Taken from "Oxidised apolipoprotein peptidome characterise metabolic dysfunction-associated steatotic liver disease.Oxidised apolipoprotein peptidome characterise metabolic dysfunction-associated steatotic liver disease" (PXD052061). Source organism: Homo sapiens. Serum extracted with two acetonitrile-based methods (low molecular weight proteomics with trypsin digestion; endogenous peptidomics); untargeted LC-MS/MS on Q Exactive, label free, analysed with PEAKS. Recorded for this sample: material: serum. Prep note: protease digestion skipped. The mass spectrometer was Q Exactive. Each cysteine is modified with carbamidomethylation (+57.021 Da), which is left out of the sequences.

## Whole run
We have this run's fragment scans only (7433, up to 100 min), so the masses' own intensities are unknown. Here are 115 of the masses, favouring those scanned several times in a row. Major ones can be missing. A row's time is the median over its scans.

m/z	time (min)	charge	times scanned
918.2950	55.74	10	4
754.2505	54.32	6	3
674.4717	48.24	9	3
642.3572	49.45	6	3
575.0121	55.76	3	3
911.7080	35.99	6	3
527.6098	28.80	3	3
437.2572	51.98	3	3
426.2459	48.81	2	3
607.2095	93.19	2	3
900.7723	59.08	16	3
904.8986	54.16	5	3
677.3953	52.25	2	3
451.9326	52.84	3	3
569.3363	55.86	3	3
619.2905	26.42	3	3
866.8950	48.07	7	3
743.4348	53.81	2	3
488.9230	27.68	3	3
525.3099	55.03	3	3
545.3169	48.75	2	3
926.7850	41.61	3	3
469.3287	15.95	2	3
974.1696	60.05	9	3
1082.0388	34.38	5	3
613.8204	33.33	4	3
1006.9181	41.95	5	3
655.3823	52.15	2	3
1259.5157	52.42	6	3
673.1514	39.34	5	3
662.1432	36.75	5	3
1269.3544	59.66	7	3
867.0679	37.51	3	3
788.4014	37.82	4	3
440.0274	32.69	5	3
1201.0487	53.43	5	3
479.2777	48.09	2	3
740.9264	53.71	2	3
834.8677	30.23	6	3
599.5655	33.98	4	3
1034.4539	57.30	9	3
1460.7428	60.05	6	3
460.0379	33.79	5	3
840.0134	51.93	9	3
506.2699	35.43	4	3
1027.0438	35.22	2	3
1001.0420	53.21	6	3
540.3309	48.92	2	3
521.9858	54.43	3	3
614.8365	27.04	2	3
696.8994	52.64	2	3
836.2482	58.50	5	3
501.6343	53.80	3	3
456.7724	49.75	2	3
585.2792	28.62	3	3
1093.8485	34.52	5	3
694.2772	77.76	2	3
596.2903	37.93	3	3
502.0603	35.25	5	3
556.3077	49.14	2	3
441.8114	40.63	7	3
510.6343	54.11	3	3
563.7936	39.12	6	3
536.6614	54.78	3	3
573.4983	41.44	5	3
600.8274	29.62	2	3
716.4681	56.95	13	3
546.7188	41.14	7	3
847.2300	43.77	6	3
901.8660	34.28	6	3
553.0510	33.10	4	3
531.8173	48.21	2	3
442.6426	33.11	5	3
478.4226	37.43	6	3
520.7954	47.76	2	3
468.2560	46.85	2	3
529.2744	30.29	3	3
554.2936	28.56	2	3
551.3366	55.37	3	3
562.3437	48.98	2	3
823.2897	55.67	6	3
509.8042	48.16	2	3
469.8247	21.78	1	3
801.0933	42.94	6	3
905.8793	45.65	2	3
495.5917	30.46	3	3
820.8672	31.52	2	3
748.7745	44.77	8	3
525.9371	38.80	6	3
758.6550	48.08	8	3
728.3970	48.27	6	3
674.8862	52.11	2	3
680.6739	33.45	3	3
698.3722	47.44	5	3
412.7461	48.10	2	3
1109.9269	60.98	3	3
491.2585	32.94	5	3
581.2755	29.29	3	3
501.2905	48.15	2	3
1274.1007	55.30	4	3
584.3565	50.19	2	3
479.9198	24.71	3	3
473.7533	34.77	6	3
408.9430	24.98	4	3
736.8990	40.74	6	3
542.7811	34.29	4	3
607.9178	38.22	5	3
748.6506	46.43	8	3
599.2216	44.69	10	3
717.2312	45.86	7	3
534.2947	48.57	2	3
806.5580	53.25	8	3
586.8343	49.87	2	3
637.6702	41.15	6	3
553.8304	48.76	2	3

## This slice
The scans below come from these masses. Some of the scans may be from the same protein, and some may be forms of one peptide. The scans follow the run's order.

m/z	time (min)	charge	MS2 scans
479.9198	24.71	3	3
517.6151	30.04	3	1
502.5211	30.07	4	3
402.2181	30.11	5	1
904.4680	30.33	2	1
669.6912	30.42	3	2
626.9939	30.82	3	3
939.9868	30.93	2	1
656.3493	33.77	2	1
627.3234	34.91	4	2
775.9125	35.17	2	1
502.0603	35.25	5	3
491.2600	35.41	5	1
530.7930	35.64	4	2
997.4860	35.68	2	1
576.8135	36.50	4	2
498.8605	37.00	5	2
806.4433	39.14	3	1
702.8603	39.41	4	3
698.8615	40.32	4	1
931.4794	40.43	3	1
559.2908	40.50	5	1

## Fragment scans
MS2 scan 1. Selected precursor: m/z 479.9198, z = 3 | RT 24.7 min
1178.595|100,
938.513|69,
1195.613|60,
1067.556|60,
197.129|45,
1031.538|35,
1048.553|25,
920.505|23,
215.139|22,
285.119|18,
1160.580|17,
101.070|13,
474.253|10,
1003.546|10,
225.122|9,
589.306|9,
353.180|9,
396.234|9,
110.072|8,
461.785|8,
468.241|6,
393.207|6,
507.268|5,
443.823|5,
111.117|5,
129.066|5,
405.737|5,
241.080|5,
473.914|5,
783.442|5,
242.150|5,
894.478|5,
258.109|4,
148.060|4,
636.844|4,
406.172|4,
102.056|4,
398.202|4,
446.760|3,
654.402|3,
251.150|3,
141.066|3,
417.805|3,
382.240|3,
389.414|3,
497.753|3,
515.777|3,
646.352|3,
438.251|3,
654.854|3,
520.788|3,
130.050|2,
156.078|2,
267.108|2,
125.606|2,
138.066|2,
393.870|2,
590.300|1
Best candidate: ELQEGARQKLHE
Conf.: near certain
Competing matches: none in contention
From: Apolipoprotein A-I (APOA1, P02647)
Assigned peaks:
m/z 1178.595: y10-NH3
m/z 938.513: y8
m/z 1195.613: y10
m/z 1067.556: y9
m/z 920.505: y8-H2O
m/z 215.139: a2
m/z 285.119: y2
m/z 101.070: Q immonium
m/z 225.122: b2-H2O
m/z 589.306: y10-H2O^2+
m/z 353.180: b3-H2O
m/z 110.072: H immonium
m/z 129.066: int. GA
m/z 473.914: prec-H2O^3+
m/z 242.150: int. LQ
m/z 258.109: int. QE
m/z 148.060: y1
m/z 636.844: b11-H2O^2+
m/z 102.056: a1
m/z 398.202: y3
m/z 251.150: int. LH
m/z 654.854: y11^2+
m/z 130.050: y1-H2O
m/z 267.108: y2-H2O

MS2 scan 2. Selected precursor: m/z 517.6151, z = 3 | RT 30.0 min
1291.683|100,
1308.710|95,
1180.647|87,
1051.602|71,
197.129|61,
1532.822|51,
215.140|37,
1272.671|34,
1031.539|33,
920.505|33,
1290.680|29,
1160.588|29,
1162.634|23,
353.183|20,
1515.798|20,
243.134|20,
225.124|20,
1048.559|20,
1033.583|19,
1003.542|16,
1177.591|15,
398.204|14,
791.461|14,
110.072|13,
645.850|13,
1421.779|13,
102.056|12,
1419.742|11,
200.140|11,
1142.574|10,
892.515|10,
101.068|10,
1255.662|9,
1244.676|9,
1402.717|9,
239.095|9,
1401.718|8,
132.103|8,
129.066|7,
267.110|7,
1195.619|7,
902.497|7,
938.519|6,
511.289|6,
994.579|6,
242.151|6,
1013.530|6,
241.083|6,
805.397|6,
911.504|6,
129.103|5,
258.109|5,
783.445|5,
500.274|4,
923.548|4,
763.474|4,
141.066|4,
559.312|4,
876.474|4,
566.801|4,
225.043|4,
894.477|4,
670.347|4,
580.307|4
Relative to scan 1, the neutral mass is about 113.09 Da heavier. Shifted by that mass: scan 1's y2 to 398.204 (y3 here), y3 to 511.289 (y4 here), y8 to 1051.602 (y9 here), y9 to 1180.647 (y10 here), y10 to 1308.710 (y11 here).
Best candidate: ELQEGARQKLHEL
Conf.: near certain
Competing matches: none in contention
From: Apolipoprotein A-I (APOA1, P02647)
Assigned peaks:
m/z 1291.683: y11-NH3
m/z 1308.710: y11
m/z 1180.647: y10
m/z 1051.602: y9
m/z 215.140: a2
m/z 1272.671: b11-H2O
m/z 1290.680: b11
m/z 1162.634: y10-H2O
m/z 353.183: b3-H2O
m/z 243.134: b2
m/z 225.124: b2-H2O
m/z 1033.583: y9-H2O
m/z 398.204: y3
m/z 110.072: H immonium
m/z 645.850: b11^2+
m/z 1421.779: y12
m/z 102.056: a1
m/z 1419.742: b12
m/z 1402.717: b12-NH3
m/z 1401.718: b12-H2O
m/z 132.103: y1
m/z 129.066: int. GA
m/z 267.110: int. HE
m/z 511.289: y4
m/z 994.579: y8
m/z 242.151: int. LQ
m/z 258.109: int. QE
m/z 923.548: y7

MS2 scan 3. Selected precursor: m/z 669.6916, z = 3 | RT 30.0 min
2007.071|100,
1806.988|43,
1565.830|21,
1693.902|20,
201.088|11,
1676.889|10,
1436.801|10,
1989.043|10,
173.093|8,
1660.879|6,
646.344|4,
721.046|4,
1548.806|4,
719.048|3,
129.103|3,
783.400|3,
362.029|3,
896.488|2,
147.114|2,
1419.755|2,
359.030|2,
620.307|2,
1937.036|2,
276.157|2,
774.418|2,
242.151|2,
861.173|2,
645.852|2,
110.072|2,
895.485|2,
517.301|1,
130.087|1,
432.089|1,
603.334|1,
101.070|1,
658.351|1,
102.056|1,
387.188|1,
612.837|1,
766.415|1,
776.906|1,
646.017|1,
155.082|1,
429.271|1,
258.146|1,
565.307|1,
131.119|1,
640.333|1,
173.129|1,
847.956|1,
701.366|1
Best candidate: AELQEGARQKLHELQEK
Conf.: near certain
Competing matches: none in contention
From: Apolipoprotein A-I (APOA1, P02647)
Assigned peaks:
m/z 2007.071: prec
m/z 1806.988: y15
m/z 1565.830: y13
m/z 1693.902: y14
m/z 201.088: b2
m/z 1676.889: y14-NH3
m/z 1436.801: y12
m/z 173.093: a2
m/z 646.344: y5
m/z 1548.806: y13-NH3
m/z 129.103: y1-H2O
m/z 783.400: y6
m/z 896.488: y7
m/z 147.114: y1
m/z 276.157: y2
m/z 774.418: y13-H2O^2+
m/z 242.151: int. LQ
m/z 110.072: H immonium
m/z 895.485: y15-NH3^2+
m/z 517.301: y4
m/z 130.087: y1-NH3
m/z 101.070: Q immonium
m/z 102.056: E immonium
m/z 387.188: y3-NH3
m/z 612.837: b11^2+
m/z 646.017: y16^3+
m/z 258.146: y2-H2O
m/z 565.307: y14^3+

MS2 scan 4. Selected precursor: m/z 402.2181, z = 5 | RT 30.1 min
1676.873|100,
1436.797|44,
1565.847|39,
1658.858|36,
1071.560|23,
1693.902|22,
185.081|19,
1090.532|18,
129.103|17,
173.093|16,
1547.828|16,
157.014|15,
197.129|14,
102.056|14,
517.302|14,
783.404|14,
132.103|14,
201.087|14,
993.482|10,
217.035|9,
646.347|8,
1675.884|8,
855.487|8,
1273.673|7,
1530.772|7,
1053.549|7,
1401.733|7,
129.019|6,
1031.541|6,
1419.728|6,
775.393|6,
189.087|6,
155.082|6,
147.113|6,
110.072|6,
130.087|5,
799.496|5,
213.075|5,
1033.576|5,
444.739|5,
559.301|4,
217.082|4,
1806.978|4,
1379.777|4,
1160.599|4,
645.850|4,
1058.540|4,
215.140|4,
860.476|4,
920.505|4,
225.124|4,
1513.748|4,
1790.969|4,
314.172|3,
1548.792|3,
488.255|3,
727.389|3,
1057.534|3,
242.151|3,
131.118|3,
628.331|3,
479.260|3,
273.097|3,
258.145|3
The same neutral mass as scan 3, at another charge and at about the same time. The peaks in common include that scan's y1, y4, y5, y6, y12, y13, y14 and y15.
Best candidate: AELQEGARQKLHELQEK
Conf.: near certain
Competing matches: none in contention
From: Apolipoprotein A-I (APOA1, P02647)
Assigned peaks:
m/z 1676.873: y14-NH3
m/z 1436.797: y12
m/z 1565.847: y13
m/z 1693.902: y14
m/z 129.103: y1-H2O
m/z 173.093: a2
m/z 1547.828: y13-H2O
m/z 102.056: E immonium
m/z 517.302: y4
m/z 783.404: y6
m/z 201.087: b2
m/z 646.347: y5
m/z 1675.884: y14-H2O
m/z 147.113: y1
m/z 110.072: H immonium
m/z 130.087: y1-NH3
m/z 1806.978: y15
m/z 1379.777: y11
m/z 314.172: b3
m/z 242.151: int. LQ
m/z 628.331: y5-H2O
m/z 258.145: y2-H2O

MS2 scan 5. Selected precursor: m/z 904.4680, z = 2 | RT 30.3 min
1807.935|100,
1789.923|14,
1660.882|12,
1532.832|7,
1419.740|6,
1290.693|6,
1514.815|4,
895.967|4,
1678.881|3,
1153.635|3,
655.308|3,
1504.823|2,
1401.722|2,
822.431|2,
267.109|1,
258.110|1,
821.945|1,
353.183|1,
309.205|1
Against scan 2, the neutral mass is about 257.10 Da heavier. Recurring here: that scan's b11 and b12. Moved by the same mass: that scan's y3 to 655.308 (y5 here), y12 to 1678.881 (y14 here).
Best candidate: ELQEGARQKLHELQE
Conf.: very likely
Competing matches: none in contention
From: Apolipoprotein A-I (APOA1, P02647)
Assigned peaks:
m/z 1807.935: prec
m/z 1660.882: b14
m/z 1532.832: b13
m/z 1419.740: b12
m/z 1290.693: b11
m/z 1514.815: b13-H2O
m/z 895.967: prec-NH3^2+
m/z 1678.881: y14
m/z 1153.635: b10
m/z 655.308: y5
m/z 1504.823: a13
m/z 1401.722: b12-H2O
m/z 822.431: b14-NH3^2+
m/z 258.110: y2-H2O
m/z 821.945: b14-H2O^2+
m/z 353.183: b3-H2O

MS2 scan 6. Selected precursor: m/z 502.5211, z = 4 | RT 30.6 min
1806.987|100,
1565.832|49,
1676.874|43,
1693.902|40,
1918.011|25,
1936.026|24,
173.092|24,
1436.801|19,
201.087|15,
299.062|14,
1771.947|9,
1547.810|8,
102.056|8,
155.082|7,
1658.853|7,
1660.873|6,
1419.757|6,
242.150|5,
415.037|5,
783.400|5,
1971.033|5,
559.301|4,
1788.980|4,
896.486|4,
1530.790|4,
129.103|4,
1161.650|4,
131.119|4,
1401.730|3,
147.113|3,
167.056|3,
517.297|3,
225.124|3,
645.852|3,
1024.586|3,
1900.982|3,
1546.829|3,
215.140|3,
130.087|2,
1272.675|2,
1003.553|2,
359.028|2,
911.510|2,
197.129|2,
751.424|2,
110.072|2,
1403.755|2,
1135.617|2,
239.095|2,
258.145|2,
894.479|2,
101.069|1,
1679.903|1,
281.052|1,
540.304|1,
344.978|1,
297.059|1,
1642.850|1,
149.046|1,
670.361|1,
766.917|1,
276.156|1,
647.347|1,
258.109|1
Same neutral mass as scan 4, at another charge and at about the same time. The peaks in common include that scan's b2, y1, y4, y6, y12, y13, y14 and y15.
Best candidate: AELQEGARQKLHELQEK
Conf.: near certain
Competing matches: none in contention
From: Apolipoprotein A-I (APOA1, P02647)
Assigned peaks:
m/z 1806.987: y15
m/z 1565.832: y13
m/z 1676.874: y14-NH3
m/z 1693.902: y14
m/z 1918.011: y16-H2O
m/z 1936.026: y16
m/z 173.092: a2
m/z 1436.801: y12
m/z 201.087: b2
m/z 102.056: E immonium
m/z 242.150: int. LQ
m/z 783.400: y6
m/z 1788.980: y15-H2O
m/z 896.486: y7
m/z 129.103: y1-H2O
m/z 147.113: y1
m/z 517.297: y4
m/z 1024.586: y8
m/z 130.087: y1-NH3
m/z 110.072: H immonium
m/z 1135.617: y9-NH3
m/z 258.145: y2-H2O
m/z 276.156: y2
m/z 258.109: int. QE

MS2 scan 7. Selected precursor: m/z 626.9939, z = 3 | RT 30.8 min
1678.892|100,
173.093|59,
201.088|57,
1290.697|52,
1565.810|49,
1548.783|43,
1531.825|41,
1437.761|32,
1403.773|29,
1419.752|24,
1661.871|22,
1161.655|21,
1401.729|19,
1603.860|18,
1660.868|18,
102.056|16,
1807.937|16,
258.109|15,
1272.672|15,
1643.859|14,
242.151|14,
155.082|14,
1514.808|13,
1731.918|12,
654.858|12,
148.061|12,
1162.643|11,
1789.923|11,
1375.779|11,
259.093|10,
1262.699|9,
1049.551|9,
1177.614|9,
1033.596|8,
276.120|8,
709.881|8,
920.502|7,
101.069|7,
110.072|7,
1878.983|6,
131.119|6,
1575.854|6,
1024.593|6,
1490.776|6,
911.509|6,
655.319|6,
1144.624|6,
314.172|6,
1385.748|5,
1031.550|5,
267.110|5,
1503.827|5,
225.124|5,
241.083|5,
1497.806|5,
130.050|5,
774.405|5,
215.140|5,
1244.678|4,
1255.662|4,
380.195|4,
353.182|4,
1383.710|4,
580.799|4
Relative to scan 5, the neutral mass is about 71.04 Da heavier. The peaks in common include that scan's y14. Shifted by that mass: scan 5's b12 to 1490.776 (b13 here), b13 to 1603.860 (b14 here), b14 to 1731.918 (b15 here).
Best candidate: AELQEGARQKLHELQE
Conf.: near certain
Competing matches: none in contention
From: Apolipoprotein A-I (APOA1, P02647)
Assigned peaks:
m/z 1678.892: y14
m/z 173.093: a2
m/z 201.088: b2
m/z 1290.697: y11-H2O
m/z 1565.810: y13
m/z 1548.783: y13-NH3
m/z 1437.761: y12
m/z 1419.752: y12-H2O
m/z 1661.871: y14-NH3
m/z 1603.860: b14
m/z 1660.868: y14-H2O
m/z 102.056: E immonium
m/z 1807.937: y15
m/z 258.109: y2-H2O
m/z 242.151: int. LQ
m/z 1731.918: b15
m/z 654.858: y11^2+
m/z 148.061: y1
m/z 1162.643: y9-H2O
m/z 1789.923: y15-H2O
m/z 259.093: y2-NH3
m/z 276.120: y2
m/z 110.072: H immonium
m/z 1878.983: prec
m/z 1490.776: b13
m/z 314.172: b3
m/z 267.110: int. HE
m/z 130.050: y1-H2O
m/z 774.405: y13-H2O^2+
m/z 380.195: int. LHE

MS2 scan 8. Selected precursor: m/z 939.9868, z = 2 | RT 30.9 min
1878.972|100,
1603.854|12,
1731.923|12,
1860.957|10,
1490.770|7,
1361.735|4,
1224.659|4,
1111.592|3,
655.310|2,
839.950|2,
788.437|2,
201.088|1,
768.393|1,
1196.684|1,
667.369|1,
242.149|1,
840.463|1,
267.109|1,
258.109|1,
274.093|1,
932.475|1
Same neutral mass as scan 7, in a different charge state and at about the same time. Recurring here: scan 7's b2, b13, b14 and b15.
Best candidate: AELQEGARQKLHELQE
Conf.: very likely
Competing matches: none in contention
From: Apolipoprotein A-I (APOA1, P02647)
Assigned peaks:
m/z 1878.972: prec
m/z 1603.854: b14
m/z 1731.923: b15
m/z 1490.770: b13
m/z 1361.735: b12
m/z 1111.592: b10
m/z 655.310: y5
m/z 839.950: y14^2+
m/z 201.088: b2
m/z 768.393: y6
m/z 258.109: y2-H2O

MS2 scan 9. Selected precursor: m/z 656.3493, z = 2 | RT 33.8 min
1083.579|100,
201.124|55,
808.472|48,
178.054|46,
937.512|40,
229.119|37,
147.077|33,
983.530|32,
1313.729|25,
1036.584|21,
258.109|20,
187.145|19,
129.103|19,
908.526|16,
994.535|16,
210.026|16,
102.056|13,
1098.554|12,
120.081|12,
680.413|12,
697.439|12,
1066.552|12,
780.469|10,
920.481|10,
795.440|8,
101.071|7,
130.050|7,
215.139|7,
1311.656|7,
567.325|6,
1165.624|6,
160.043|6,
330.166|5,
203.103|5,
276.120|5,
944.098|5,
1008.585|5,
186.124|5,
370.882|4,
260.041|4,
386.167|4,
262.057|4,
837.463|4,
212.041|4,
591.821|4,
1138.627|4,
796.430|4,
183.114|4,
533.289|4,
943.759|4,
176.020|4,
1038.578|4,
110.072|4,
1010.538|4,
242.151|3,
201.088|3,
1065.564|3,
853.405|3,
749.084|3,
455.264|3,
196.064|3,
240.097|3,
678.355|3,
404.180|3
Best candidate: VEPLRAELQEGA
Conf.: very likely
Competing matches: none in contention
From: Apolipoprotein A-I (APOA1, P02647)
Assigned peaks:
m/z 1083.579: y10
m/z 201.124: a2
m/z 229.119: b2
m/z 147.077: y2
m/z 1036.584: b9
m/z 258.109: y3-H2O
m/z 908.526: b8
m/z 102.056: E immonium
m/z 680.413: int. PLRAEL
m/z 1066.552: y10-NH3
m/z 795.440: b7
m/z 101.071: Q immonium
m/z 567.325: int. PLRAE
m/z 1165.624: b10
m/z 276.120: y3
m/z 1008.585: a9
m/z 386.167: y4-H2O
m/z 533.289: y10-H2O^2+
m/z 242.151: int. LQ
m/z 201.088: int. AE
m/z 1065.564: y10-H2O
m/z 404.180: y4

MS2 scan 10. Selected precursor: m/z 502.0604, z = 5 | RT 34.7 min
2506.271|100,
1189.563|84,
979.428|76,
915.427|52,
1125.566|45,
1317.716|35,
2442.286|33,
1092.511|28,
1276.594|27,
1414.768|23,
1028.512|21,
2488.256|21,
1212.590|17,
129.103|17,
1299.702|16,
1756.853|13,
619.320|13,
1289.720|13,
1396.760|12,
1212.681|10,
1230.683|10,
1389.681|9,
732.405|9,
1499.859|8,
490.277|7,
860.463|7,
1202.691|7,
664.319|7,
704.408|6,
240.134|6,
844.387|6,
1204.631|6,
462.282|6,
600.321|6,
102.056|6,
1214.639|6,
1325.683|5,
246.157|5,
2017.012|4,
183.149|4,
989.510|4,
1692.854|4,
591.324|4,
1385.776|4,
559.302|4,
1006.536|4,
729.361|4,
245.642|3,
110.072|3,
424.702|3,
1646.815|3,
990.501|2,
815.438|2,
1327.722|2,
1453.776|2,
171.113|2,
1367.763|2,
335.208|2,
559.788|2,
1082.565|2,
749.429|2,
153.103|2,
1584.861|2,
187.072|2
Best candidate: (pyro)-QKLHELQEKLSPLGEEM(ox)RDRA
Conf.: near certain
Competing matches: none in contention
From: Apolipoprotein A-I (APOA1, P02647)
Assigned peaks:
m/z 2506.271: prec
m/z 1189.563: y10
m/z 979.428: y8
m/z 915.427: y8-CH4SO
m/z 1125.566: y19-NH3^2+
m/z 1317.716: b11
m/z 1092.511: y9
m/z 1276.594: y11
m/z 1414.768: b12
m/z 1028.512: y9-CH4SO
m/z 1212.590: y11-CH4SO
m/z 1299.702: b11-H2O
m/z 1756.853: y15-H2O
m/z 619.320: b5
m/z 1289.720: a11
m/z 1396.760: b12-H2O
m/z 1212.681: b10-H2O
m/z 1230.683: b10
m/z 1389.681: y12
m/z 732.405: b6
m/z 490.277: b4
m/z 860.463: b7
m/z 1202.691: a10
m/z 664.319: y5
m/z 704.408: a6
m/z 240.134: b2
m/z 462.282: a4
m/z 600.321: y5-CH4SO
m/z 102.056: E immonium
m/z 1325.683: y12-CH4SO
m/z 246.157: y2
m/z 2017.012: y17
m/z 989.510: b8
m/z 591.324: a5
m/z 559.302: b9^2+
m/z 729.361: y6-CH4SO
m/z 245.642: b4^2+
m/z 110.072: H immonium
m/z 1646.815: y14
m/z 1453.776: y13-CH4SO
m/z 171.113: int. LG
m/z 335.208: b3-H2O
m/z 1584.861: b14
m/z 187.072: int. GE

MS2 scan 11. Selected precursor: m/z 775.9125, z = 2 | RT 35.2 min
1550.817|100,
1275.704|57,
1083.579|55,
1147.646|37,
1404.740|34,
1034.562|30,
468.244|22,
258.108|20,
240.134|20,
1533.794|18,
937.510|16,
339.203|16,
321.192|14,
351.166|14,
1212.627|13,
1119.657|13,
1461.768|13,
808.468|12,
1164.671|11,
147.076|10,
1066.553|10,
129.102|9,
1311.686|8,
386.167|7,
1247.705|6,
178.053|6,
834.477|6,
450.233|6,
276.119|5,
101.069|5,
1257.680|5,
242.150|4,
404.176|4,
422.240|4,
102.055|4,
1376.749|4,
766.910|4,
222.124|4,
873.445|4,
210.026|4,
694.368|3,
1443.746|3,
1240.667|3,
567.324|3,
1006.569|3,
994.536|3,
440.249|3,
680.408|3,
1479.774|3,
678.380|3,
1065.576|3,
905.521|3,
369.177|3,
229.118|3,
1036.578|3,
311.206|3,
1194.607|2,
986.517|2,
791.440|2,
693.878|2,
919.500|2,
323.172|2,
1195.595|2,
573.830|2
Compared with scan 9, this peptide measures about 239.13 Da heavier. Recurring here: scan 9's y2, y3, y4 and y10. Moved by the same mass: that scan's b2 to 468.244 (b4 here), b7 to 1034.562 (b9 here), b8 to 1147.646 (b10 here), b9 to 1275.704 (b11 here), b10 to 1404.740 (b12 here).
Best candidate: (pyro)-QKVEPLRAELQEGA
Conf.: near certain
Competing matches: none in contention
From: Apolipoprotein A-I (APOA1, P02647)
Assigned peaks:
m/z 1550.817: prec
m/z 1275.704: b11
m/z 1083.579: y10
m/z 1147.646: b10
m/z 1404.740: b12
m/z 1034.562: b9
m/z 468.244: b4
m/z 258.108: y3-H2O
m/z 240.134: b2
m/z 339.203: b3
m/z 321.192: b3-H2O
m/z 1212.627: y11
m/z 1119.657: a10
m/z 1461.768: b13
m/z 147.076: y2
m/z 1066.553: y10-NH3
m/z 1311.686: y12
m/z 386.167: y4-H2O
m/z 1247.705: a11
m/z 834.477: b7
m/z 450.233: b4-H2O
m/z 276.119: y3
m/z 101.069: Q immonium
m/z 242.150: int. LQ
m/z 404.176: y4
m/z 102.055: E immonium
m/z 1376.749: a12
m/z 766.910: prec-H2O^2+
m/z 222.124: b2-H2O
m/z 873.445: y8
m/z 694.368: b12-NH3^2+
m/z 1443.746: b13-H2O
m/z 567.324: int. PLRAE
m/z 1006.569: a9
m/z 440.249: a4
m/z 680.408: int. PLRAEL
m/z 678.380: b6
m/z 1065.576: y10-H2O
m/z 905.521: b8
m/z 229.118: int. VE
m/z 311.206: a3
m/z 1194.607: y11-H2O
m/z 986.517: y9
m/z 693.878: b12-H2O^2+
m/z 1195.595: y11-NH3

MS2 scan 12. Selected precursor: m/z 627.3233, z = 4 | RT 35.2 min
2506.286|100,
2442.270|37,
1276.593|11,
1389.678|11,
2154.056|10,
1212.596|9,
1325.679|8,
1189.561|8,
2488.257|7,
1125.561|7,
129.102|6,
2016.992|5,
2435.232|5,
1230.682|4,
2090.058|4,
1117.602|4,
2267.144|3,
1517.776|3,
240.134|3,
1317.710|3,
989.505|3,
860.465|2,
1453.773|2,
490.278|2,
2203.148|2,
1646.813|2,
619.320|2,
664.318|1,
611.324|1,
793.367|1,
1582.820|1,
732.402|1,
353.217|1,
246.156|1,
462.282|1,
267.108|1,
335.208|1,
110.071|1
The same neutral mass as scan 10, at another charge. Recurring here: that scan's b11, y2, y5, y10, y11, y12, y14 and y17.
Best candidate: (pyro)-QKLHELQEKLSPLGEEM(ox)RDRA
Conf.: near certain
Competing matches: none in contention
From: Apolipoprotein A-I (APOA1, P02647)
Assigned peaks:
m/z 1276.593: y11
m/z 1389.678: y12
m/z 2154.056: y18
m/z 1212.596: y11-CH4SO
m/z 1325.679: y12-CH4SO
m/z 1189.561: y10
m/z 1125.561: y19-NH3^2+
m/z 2016.992: y17
m/z 1230.682: b10
m/z 2090.058: y18-CH4SO
m/z 1117.602: b9
m/z 2267.144: y19
m/z 1517.776: y13
m/z 240.134: b2
m/z 1317.710: b11
m/z 989.505: b8
m/z 860.465: b7
m/z 1453.773: y13-CH4SO
m/z 490.278: b4
m/z 2203.148: y19-CH4SO
m/z 1646.813: y14
m/z 619.320: b5
m/z 664.318: y5
m/z 611.324: prec-CH4SO^4+
m/z 793.367: y6
m/z 1582.820: y14-CH4SO
m/z 732.402: b6
m/z 353.217: b3
m/z 246.156: y2
m/z 462.282: a4
m/z 335.208: b3-H2O
m/z 110.071: H immonium

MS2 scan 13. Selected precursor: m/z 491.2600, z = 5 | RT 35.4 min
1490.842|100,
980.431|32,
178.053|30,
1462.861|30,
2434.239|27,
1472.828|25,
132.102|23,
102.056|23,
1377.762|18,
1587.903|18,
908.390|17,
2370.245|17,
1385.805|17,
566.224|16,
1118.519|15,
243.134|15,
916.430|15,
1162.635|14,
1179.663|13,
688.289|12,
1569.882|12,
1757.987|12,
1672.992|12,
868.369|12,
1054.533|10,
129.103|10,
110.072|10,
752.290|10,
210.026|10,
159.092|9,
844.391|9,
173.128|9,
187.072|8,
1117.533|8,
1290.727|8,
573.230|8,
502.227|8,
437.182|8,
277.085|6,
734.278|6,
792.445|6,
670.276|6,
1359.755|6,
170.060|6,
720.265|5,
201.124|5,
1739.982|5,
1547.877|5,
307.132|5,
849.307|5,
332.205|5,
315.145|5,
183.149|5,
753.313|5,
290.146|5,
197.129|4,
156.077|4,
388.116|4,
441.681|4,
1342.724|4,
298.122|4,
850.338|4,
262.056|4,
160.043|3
Best candidate: RQKLHELQEKLSPLGEEM(ox)RD
Conf.: near certain
Competing matches: none in contention
From: Apolipoprotein A-I (APOA1, P02647)
Assigned peaks:
m/z 1490.842: b12
m/z 1472.828: b12-H2O
m/z 102.056: E immonium
m/z 1587.903: b13
m/z 1385.805: b11-H2O
m/z 566.224: y4
m/z 1162.635: b9
m/z 688.289: y6-CH4SO
m/z 1569.882: b13-H2O
m/z 1757.987: b15
m/z 110.072: H immonium
m/z 752.290: y6
m/z 1290.727: b10
m/z 502.227: y4-CH4SO
m/z 437.182: y3
m/z 734.278: y6-H2O
m/z 792.445: b6
m/z 1739.982: b15-H2O
m/z 332.205: b5^2+
m/z 290.146: y2

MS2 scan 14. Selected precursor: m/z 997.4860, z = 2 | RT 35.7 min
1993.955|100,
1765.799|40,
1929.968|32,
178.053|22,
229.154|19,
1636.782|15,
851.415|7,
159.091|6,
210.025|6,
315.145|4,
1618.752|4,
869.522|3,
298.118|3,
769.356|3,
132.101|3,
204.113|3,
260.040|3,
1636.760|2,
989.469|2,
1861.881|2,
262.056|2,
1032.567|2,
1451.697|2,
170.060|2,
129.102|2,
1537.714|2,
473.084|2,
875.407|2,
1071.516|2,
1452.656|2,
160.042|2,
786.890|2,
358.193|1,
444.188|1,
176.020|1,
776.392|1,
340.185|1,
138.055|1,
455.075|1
Best candidate: WQEEM(ox)ELYRQKVEPL
Conf.: near certain
Competing matches: none in contention
From: Apolipoprotein A-I (APOA1, P02647)
Assigned peaks:
m/z 1993.955: prec
m/z 1765.799: b13
m/z 229.154: y2
m/z 1636.782: b12
m/z 159.091: W immonium
m/z 315.145: b2
m/z 1618.752: b12-H2O
m/z 869.522: y7
m/z 298.118: b2-NH3
m/z 769.356: b11^2+
m/z 132.101: y1
m/z 1032.567: y8
m/z 1537.714: b11
m/z 358.193: y3
m/z 444.188: b3
m/z 340.185: y3-H2O

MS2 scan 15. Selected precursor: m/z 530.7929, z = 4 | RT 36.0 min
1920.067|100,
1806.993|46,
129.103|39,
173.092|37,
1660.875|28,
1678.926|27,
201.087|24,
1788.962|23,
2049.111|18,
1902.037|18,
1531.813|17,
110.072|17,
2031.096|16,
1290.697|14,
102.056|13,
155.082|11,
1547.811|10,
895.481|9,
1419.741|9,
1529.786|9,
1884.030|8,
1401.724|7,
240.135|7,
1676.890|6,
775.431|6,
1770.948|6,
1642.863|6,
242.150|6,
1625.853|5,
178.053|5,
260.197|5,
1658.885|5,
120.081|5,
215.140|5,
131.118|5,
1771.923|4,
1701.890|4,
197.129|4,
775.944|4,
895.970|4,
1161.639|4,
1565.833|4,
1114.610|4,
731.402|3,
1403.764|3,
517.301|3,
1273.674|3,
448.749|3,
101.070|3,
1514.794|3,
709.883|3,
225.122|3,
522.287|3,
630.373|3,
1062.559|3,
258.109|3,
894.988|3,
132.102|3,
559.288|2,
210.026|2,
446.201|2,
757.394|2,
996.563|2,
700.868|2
Relative to scan 6, the neutral mass is about 113.09 Da heavier. Shared peaks include that scan's b2. Moved by the same mass: that scan's y1 to 260.197 (y2 here), y4 to 630.373 (y5 here), y13 to 1678.926 (y14 here), y14 to 1806.993 (y15 here), y15 to 1920.067 (y16 here).
Best candidate: AELQEGARQKLHELQEKL
Conf.: near certain
Competing matches: none in contention
From: Apolipoprotein A-I (APOA1, P02647)
Assigned peaks:
m/z 1920.067: y16
m/z 1806.993: y15
m/z 173.092: a2
m/z 1678.926: y14
m/z 201.087: b2
m/z 1788.962: y15-H2O
m/z 2049.111: y17
m/z 1902.037: y16-H2O
m/z 110.072: H immonium
m/z 2031.096: y17-H2O
m/z 102.056: E immonium
m/z 895.481: y15-NH3^2+
m/z 242.150: int. LQ
m/z 260.197: y2
m/z 517.301: y4
m/z 448.749: y7^2+
m/z 101.070: Q immonium
m/z 630.373: y5
m/z 258.109: int. QE
m/z 894.988: y15-H2O^2+
m/z 132.102: y1

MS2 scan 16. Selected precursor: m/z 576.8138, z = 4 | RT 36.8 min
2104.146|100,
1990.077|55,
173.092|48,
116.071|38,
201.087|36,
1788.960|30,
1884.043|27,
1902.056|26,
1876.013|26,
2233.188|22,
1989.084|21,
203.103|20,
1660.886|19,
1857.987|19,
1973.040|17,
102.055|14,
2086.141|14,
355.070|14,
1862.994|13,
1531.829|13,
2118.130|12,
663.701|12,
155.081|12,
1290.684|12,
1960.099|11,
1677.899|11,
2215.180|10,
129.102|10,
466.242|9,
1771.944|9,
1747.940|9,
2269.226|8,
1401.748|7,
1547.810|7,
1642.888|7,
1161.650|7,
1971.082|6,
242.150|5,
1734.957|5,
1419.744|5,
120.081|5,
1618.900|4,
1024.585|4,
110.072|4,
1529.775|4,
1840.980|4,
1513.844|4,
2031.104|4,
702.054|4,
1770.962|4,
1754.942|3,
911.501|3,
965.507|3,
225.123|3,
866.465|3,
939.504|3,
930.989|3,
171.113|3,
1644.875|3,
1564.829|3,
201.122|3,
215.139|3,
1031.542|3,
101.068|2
Relative to scan 15, this peptide measures about 184.08 Da heavier. Shared peaks include that scan's b2. Shifted by that mass: that scan's y14 to 1862.994 (y16 here), y16 to 2104.146 (y18 here), y17 to 2233.188 (y19 here).
Best candidate: AELQEGARQKLHELQEKLSP
Conf.: very likely
Competing matches: none in contention
From: Apolipoprotein A-I (APOA1, P02647)
Assigned peaks:
m/z 2104.146: y18
m/z 173.092: a2
m/z 116.071: y1
m/z 201.087: b2
m/z 2233.188: y19
m/z 1989.084: b17
m/z 203.103: y2
m/z 1973.040: y17-H2O
m/z 102.055: E immonium
m/z 2086.141: y18-H2O
m/z 1862.994: y16
m/z 663.701: b17^3+
m/z 2215.180: y19-H2O
m/z 242.150: int. LQ
m/z 110.072: H immonium
m/z 702.054: y18^3+
m/z 866.465: b15^2+
m/z 930.989: b16^2+
m/z 201.122: int. LS

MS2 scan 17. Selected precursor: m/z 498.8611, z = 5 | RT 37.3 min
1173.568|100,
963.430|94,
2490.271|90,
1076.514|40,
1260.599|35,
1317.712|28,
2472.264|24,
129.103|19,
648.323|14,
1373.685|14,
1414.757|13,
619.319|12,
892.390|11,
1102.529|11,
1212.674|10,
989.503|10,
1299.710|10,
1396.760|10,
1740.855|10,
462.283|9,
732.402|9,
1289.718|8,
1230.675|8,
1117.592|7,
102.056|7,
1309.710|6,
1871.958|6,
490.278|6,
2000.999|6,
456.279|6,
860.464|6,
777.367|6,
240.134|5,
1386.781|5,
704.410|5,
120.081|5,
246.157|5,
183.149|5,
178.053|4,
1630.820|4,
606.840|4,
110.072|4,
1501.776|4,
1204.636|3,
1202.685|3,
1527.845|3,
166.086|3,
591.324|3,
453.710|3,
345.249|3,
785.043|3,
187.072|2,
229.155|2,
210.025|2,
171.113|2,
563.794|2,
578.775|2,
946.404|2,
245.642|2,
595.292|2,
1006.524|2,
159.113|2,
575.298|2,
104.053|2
Against scan 12, the neutral mass is about 15.99 Da lighter. Shared peaks include that scan's b5, b6, b7, b8, b9, b10, b11 and y2. Moved by the same mass: scan 12's y5 to 648.323, y6 to 777.367, y10 to 1173.568, y11 to 1260.599, y12 to 1373.685.
Best candidate: (pyro)-QKLHELQEKLSPLGEEMRDRA
Conf.: near certain
Competing matches: none in contention
From: Apolipoprotein A-I (APOA1, P02647)
Assigned peaks:
m/z 1173.568: y10
m/z 963.430: y8
m/z 2490.271: prec
m/z 1076.514: y9
m/z 1260.599: y11
m/z 1317.712: b11
m/z 648.323: y5
m/z 1373.685: y12
m/z 1414.757: b12
m/z 619.319: b5
m/z 1212.674: b10-H2O
m/z 989.503: b8
m/z 1299.710: b11-H2O
m/z 1396.760: b12-H2O
m/z 1740.855: y15-H2O
m/z 462.283: a4
m/z 732.402: b6
m/z 1289.718: a11
m/z 1230.675: b10
m/z 1117.592: b9
m/z 102.056: E immonium
m/z 1871.958: y16
m/z 490.278: b4
m/z 2000.999: y17
m/z 860.464: b7
m/z 777.367: y6
m/z 240.134: b2
m/z 1386.781: a12
m/z 704.410: a6
m/z 246.157: y2
m/z 1630.820: y14
m/z 606.840: b10-H2O^2+
m/z 110.072: H immonium
m/z 1501.776: y13
m/z 1202.685: a10
m/z 1527.845: b13
m/z 591.324: a5
m/z 453.710: y7^2+
m/z 187.072: int. GE
m/z 171.113: int. LG
m/z 578.775: y10-NH3^2+
m/z 946.404: y8-NH3
m/z 245.642: b4^2+
m/z 104.053: M immonium

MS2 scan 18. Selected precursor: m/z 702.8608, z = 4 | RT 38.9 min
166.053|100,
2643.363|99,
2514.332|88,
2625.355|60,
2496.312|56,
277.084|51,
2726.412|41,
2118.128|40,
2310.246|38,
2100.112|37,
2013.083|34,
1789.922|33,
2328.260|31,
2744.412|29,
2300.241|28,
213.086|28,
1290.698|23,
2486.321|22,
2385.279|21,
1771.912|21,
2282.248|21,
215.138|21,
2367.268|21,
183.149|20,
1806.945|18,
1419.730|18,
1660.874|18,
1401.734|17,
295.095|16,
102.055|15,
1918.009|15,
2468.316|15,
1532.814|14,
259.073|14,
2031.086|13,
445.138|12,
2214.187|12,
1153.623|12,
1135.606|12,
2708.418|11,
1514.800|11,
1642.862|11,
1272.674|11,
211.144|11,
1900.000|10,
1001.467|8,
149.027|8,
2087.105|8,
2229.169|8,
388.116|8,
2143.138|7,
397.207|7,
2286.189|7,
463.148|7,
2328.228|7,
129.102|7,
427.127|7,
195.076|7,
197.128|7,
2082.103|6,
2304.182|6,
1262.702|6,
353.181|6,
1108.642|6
Against scan 5, this peptide measures about 1000.49 Da heavier. The peaks in common include scan 5's b10, b11, b12, b13 and b14.
Best candidate: ELQEGARQKLHELQEKLSPLGEEM(ox)
Conf.: near certain
Competing matches: none in contention
From: Apolipoprotein A-I (APOA1, P02647)
Assigned peaks:
m/z 166.053: y1
m/z 2643.363: b23
m/z 2514.332: b22
m/z 2625.355: b23-H2O
m/z 2496.312: b22-H2O
m/z 277.084: y2-H2O
m/z 2118.128: b18
m/z 2310.246: b20-H2O
m/z 2100.112: b18-H2O
m/z 2013.083: b17-H2O
m/z 1789.922: b15
m/z 2328.260: b20
m/z 1290.698: b11
m/z 2486.321: a22
m/z 2385.279: b21
m/z 1771.912: b15-H2O
m/z 215.138: a2
m/z 2367.268: b21-H2O
m/z 183.149: int. PL-CO
m/z 1419.730: b12
m/z 1660.874: b14
m/z 295.095: y2
m/z 102.055: a1
m/z 1918.009: b16
m/z 1532.814: b13
m/z 2031.086: b17
m/z 1153.623: b10
m/z 1514.800: b13-H2O
m/z 1642.862: b14-H2O
m/z 1272.674: b11-H2O
m/z 211.144: int. PL
m/z 1900.000: b16-H2O
m/z 397.207: int. PLGE
m/z 463.148: y4-H2O
m/z 353.181: b3-H2O

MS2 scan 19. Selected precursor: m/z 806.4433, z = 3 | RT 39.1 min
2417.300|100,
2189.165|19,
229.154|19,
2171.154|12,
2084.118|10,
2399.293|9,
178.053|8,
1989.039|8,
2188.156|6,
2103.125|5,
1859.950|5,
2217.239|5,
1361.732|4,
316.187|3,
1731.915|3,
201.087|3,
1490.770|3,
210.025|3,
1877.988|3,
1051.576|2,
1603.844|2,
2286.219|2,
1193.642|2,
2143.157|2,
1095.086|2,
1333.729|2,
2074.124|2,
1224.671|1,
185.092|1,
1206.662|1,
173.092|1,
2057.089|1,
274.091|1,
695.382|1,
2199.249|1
Relative to scan 16, this peptide measures about 113.08 Da heavier. Shared peaks include that scan's b2. Moved by the same mass: that scan's y1 to 229.154 (y2 here), y2 to 316.187 (y3 here), y18 to 2217.239 (y19 here).
Best candidate: AELQEGARQKLHELQEKLSPL
Conf.: near certain
Competing matches: none in contention
From: Apolipoprotein A-I (APOA1, P02647)
Assigned peaks:
m/z 2417.300: prec
m/z 2189.165: b19
m/z 229.154: y2
m/z 2171.154: b19-H2O
m/z 2084.118: b18-H2O
m/z 1989.039: b17
m/z 2217.239: y19
m/z 1361.732: b12
m/z 316.187: y3
m/z 1731.915: b15
m/z 201.087: b2
m/z 1490.770: b13
m/z 1051.576: b18^2+
m/z 1603.844: b14
m/z 2286.219: b20
m/z 1193.642: y10
m/z 1095.086: b19^2+
m/z 1333.729: a12
m/z 1224.671: b11
m/z 185.092: int. SP
m/z 1206.662: b11-H2O
m/z 173.092: a2

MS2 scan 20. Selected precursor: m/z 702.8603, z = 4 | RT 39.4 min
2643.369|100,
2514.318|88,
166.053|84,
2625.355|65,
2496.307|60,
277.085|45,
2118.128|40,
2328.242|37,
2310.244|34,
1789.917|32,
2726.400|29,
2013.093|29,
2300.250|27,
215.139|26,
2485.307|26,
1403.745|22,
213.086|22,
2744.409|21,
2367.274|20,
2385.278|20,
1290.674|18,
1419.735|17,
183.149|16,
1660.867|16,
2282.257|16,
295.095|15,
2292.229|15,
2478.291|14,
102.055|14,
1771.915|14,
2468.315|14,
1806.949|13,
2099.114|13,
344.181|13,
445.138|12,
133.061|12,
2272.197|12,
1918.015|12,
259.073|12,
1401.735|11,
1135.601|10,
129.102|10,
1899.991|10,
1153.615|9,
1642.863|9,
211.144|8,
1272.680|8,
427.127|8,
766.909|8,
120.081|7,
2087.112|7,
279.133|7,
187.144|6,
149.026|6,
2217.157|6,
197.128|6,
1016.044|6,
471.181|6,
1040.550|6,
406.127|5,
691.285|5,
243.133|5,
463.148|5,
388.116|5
The same precursor as scan 18. Recurring here: that scan's b16, b18, b20, b21, b22, b23, y1 and y2.
Best candidate: ELQEGARQKLHELQEKLSPLGEEM(ox)
Conf.: near certain
Competing matches: none in contention
From: Apolipoprotein A-I (APOA1, P02647)
Assigned peaks:
m/z 2643.369: b23
m/z 2514.318: b22
m/z 166.053: y1
m/z 2625.355: b23-H2O
m/z 2496.307: b22-H2O
m/z 277.085: y2-H2O
m/z 2118.128: b18
m/z 2328.242: b20
m/z 2310.244: b20-H2O
m/z 1789.917: b15
m/z 2013.093: b17-H2O
m/z 2300.250: a20
m/z 215.139: a2
m/z 2367.274: b21-H2O
m/z 2385.278: b21
m/z 1290.674: b11
m/z 1419.735: b12
m/z 183.149: int. PL-CO
m/z 1660.867: b14
m/z 295.095: y2
m/z 102.055: a1
m/z 1771.915: b15-H2O
m/z 1918.015: b16
m/z 1401.735: b12-H2O
m/z 1135.601: b10-H2O
m/z 1899.991: b16-H2O
m/z 1153.615: b10
m/z 1642.863: b14-H2O
m/z 211.144: int. PL
m/z 1272.680: b11-H2O
m/z 766.909: b13^2+
m/z 1016.044: b17^2+
m/z 1040.550: b9
m/z 406.127: y3-H2O
m/z 691.285: y6
m/z 243.133: b2
m/z 463.148: y4-H2O

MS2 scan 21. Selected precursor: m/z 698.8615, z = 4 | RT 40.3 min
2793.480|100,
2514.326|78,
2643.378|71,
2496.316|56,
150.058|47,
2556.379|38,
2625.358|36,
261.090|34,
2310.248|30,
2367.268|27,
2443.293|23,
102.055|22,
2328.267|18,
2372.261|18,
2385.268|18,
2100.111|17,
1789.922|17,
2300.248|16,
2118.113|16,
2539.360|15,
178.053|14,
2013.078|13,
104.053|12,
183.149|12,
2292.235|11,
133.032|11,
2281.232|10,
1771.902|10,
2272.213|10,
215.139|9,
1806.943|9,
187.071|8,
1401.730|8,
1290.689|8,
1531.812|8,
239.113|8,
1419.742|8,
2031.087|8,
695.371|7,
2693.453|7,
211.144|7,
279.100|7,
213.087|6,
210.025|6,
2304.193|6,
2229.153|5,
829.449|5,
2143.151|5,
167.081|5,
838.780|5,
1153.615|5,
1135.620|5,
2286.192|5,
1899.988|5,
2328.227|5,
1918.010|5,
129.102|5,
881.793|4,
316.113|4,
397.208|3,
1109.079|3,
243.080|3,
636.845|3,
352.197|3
Relative to scan 20, this peptide measures about 16.00 Da lighter. Recurring here: scan 20's b12, b15, b16, b18, b20, b21, b22 and b23. Moved by the same mass: that scan's y1 to 150.058, y2 to 279.100.
Best candidate: ELQEGARQKLHELQEKLSPLGEEM
Conf.: very likely
Competing matches: none in contention
From: Apolipoprotein A-I (APOA1, P02647)
Assigned peaks:
m/z 2514.326: b22
m/z 2643.378: b23
m/z 2496.316: b22-H2O
m/z 150.058: y1
m/z 2625.358: b23-H2O
m/z 261.090: y2-H2O
m/z 2310.248: b20-H2O
m/z 2367.268: b21-H2O
m/z 102.055: a1
m/z 2328.267: b20
m/z 2385.268: b21
m/z 2100.111: b18-H2O
m/z 1789.922: b15
m/z 2118.113: b18
m/z 2013.078: b17-H2O
m/z 104.053: M immonium
m/z 183.149: int. PL-CO
m/z 1771.902: b15-H2O
m/z 215.139: a2
m/z 187.071: int. EG
m/z 1401.730: b12-H2O
m/z 1290.689: b11
m/z 1419.742: b12
m/z 2031.087: b17
m/z 211.144: int. PL
m/z 279.100: y2
m/z 838.780: b22^3+
m/z 1153.615: b10
m/z 1135.620: b10-H2O
m/z 1899.988: b16-H2O
m/z 1918.010: b16
m/z 881.793: b23^3+
m/z 316.113: int. GEE
m/z 397.208: int. PLGE
m/z 636.845: b11-H2O^2+

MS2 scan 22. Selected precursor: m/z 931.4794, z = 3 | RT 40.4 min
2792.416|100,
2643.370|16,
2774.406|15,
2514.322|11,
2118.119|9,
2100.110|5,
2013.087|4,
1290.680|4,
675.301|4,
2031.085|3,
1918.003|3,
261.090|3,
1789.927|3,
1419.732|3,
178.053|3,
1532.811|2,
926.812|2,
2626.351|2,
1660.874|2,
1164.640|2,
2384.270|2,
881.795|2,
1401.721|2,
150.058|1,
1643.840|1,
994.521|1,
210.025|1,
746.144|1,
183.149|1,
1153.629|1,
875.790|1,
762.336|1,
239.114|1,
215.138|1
Same neutral mass as scan 21, in a different charge state and at about the same time. The peaks in common include scan 21's b12, b15, b16, b17, b18, b22, b23 and y1.
Best candidate: ELQEGARQKLHELQEKLSPLGEEM
Conf.: near certain
Competing matches: none in contention
From: Apolipoprotein A-I (APOA1, P02647)
Assigned peaks:
m/z 2792.416: prec
m/z 2643.370: b23
m/z 2514.322: b22
m/z 2118.119: b18
m/z 2100.110: b18-H2O
m/z 2013.087: b17-H2O
m/z 1290.680: b11
m/z 675.301: y6
m/z 2031.085: b17
m/z 1918.003: b16
m/z 261.090: y2-H2O
m/z 1789.927: b15
m/z 1419.732: b12
m/z 1532.811: b13
m/z 2626.351: b23-NH3
m/z 1660.874: b14
m/z 1164.640: b20^2+
m/z 1401.721: b12-H2O
m/z 150.058: y1
m/z 1643.840: b14-NH3
m/z 1153.629: b10
m/z 762.336: y7
m/z 215.138: a2

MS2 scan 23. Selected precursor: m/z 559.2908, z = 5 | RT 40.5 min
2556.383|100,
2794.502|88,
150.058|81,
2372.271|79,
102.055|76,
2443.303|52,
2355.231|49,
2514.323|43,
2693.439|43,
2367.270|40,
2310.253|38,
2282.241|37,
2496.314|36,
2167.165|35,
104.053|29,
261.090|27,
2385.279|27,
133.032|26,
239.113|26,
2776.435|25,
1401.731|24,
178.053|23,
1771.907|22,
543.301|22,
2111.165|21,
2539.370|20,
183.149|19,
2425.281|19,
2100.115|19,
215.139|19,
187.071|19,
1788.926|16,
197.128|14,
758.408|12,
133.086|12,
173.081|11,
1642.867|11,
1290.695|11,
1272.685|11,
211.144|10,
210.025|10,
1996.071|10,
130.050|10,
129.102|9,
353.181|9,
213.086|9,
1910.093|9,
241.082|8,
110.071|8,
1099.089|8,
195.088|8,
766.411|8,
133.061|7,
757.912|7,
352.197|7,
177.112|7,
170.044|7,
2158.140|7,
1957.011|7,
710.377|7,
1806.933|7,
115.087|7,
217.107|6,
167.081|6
The same neutral mass as scan 21, at another charge and at about the same time. Shared peaks include scan 21's b11, b21, b22 and y1.
Best candidate: ELQEGARQKLHELQEKLSPLGEEM
Conf.: toss-up
Competing matches: none in contention
From: Apolipoprotein A-I (APOA1, P02647), if the peptide is right
Assigned peaks:
m/z 150.058: y1
m/z 102.055: a1
m/z 2514.323: b22
m/z 2367.270: b21-H2O
m/z 2310.253: b20-H2O
m/z 2496.314: b22-H2O
m/z 104.053: M immonium
m/z 261.090: y2-H2O
m/z 2385.279: b21
m/z 1401.731: b12-H2O
m/z 1771.907: b15-H2O
m/z 2100.115: b18-H2O
m/z 215.139: a2
m/z 758.408: b13-NH3^2+
m/z 1642.867: b14-H2O
m/z 1290.695: b11
m/z 1272.685: b11-H2O
m/z 353.181: b3-H2O
m/z 110.071: H immonium
m/z 1099.089: b19-H2O^2+
m/z 757.912: b13-H2O^2+
m/z 710.377: b12^2+

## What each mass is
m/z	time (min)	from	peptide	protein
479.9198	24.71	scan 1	ELQEGARQKLHE	APOA1
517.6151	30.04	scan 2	ELQEGARQKLHEL	APOA1
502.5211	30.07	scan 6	AELQEGARQKLHELQEK	APOA1
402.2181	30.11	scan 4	AELQEGARQKLHELQEK	APOA1
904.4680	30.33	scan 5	ELQEGARQKLHELQE	APOA1
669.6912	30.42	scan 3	AELQEGARQKLHELQEK	APOA1
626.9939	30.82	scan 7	AELQEGARQKLHELQE	APOA1
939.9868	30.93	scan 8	AELQEGARQKLHELQE	APOA1
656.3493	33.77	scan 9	VEPLRAELQEGA	APOA1
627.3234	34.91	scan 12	(pyro)-QKLHELQEKLSPLGEEM(ox)RDRA	APOA1
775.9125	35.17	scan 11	(pyro)-QKVEPLRAELQEGA	APOA1
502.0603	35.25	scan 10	(pyro)-QKLHELQEKLSPLGEEM(ox)RDRA	APOA1
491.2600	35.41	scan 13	RQKLHELQEKLSPLGEEM(ox)RD	APOA1
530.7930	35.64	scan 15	AELQEGARQKLHELQEKL	APOA1
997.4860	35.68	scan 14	WQEEM(ox)ELYRQKVEPL	APOA1
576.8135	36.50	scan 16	AELQEGARQKLHELQEKLSP	APOA1
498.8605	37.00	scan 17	(pyro)-QKLHELQEKLSPLGEEMRDRA	APOA1
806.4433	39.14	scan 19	AELQEGARQKLHELQEKLSPL	APOA1
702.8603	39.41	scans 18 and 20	ELQEGARQKLHELQEKLSPLGEEM(ox)	APOA1
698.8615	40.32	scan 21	ELQEGARQKLHELQEKLSPLGEEM	APOA1
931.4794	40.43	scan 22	ELQEGARQKLHELQEKLSPLGEEM	APOA1
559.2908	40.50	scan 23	ELQEGARQKLHELQEKLSPLGEEM (uncertain)	APOA1, if the peptide is right

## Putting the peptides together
- Scans 1, 2, 3, 4, 5, 6, 7, 8, 9, 10, 11, 12, 13, 14, 15, 16, 17, 18, 19, 20, 21 and 22: 14 peptides of Apolipoprotein A-I (APOA1, P02647). These scans cover residues 132-176 of its 267 residues. Scan 23 may belong here too.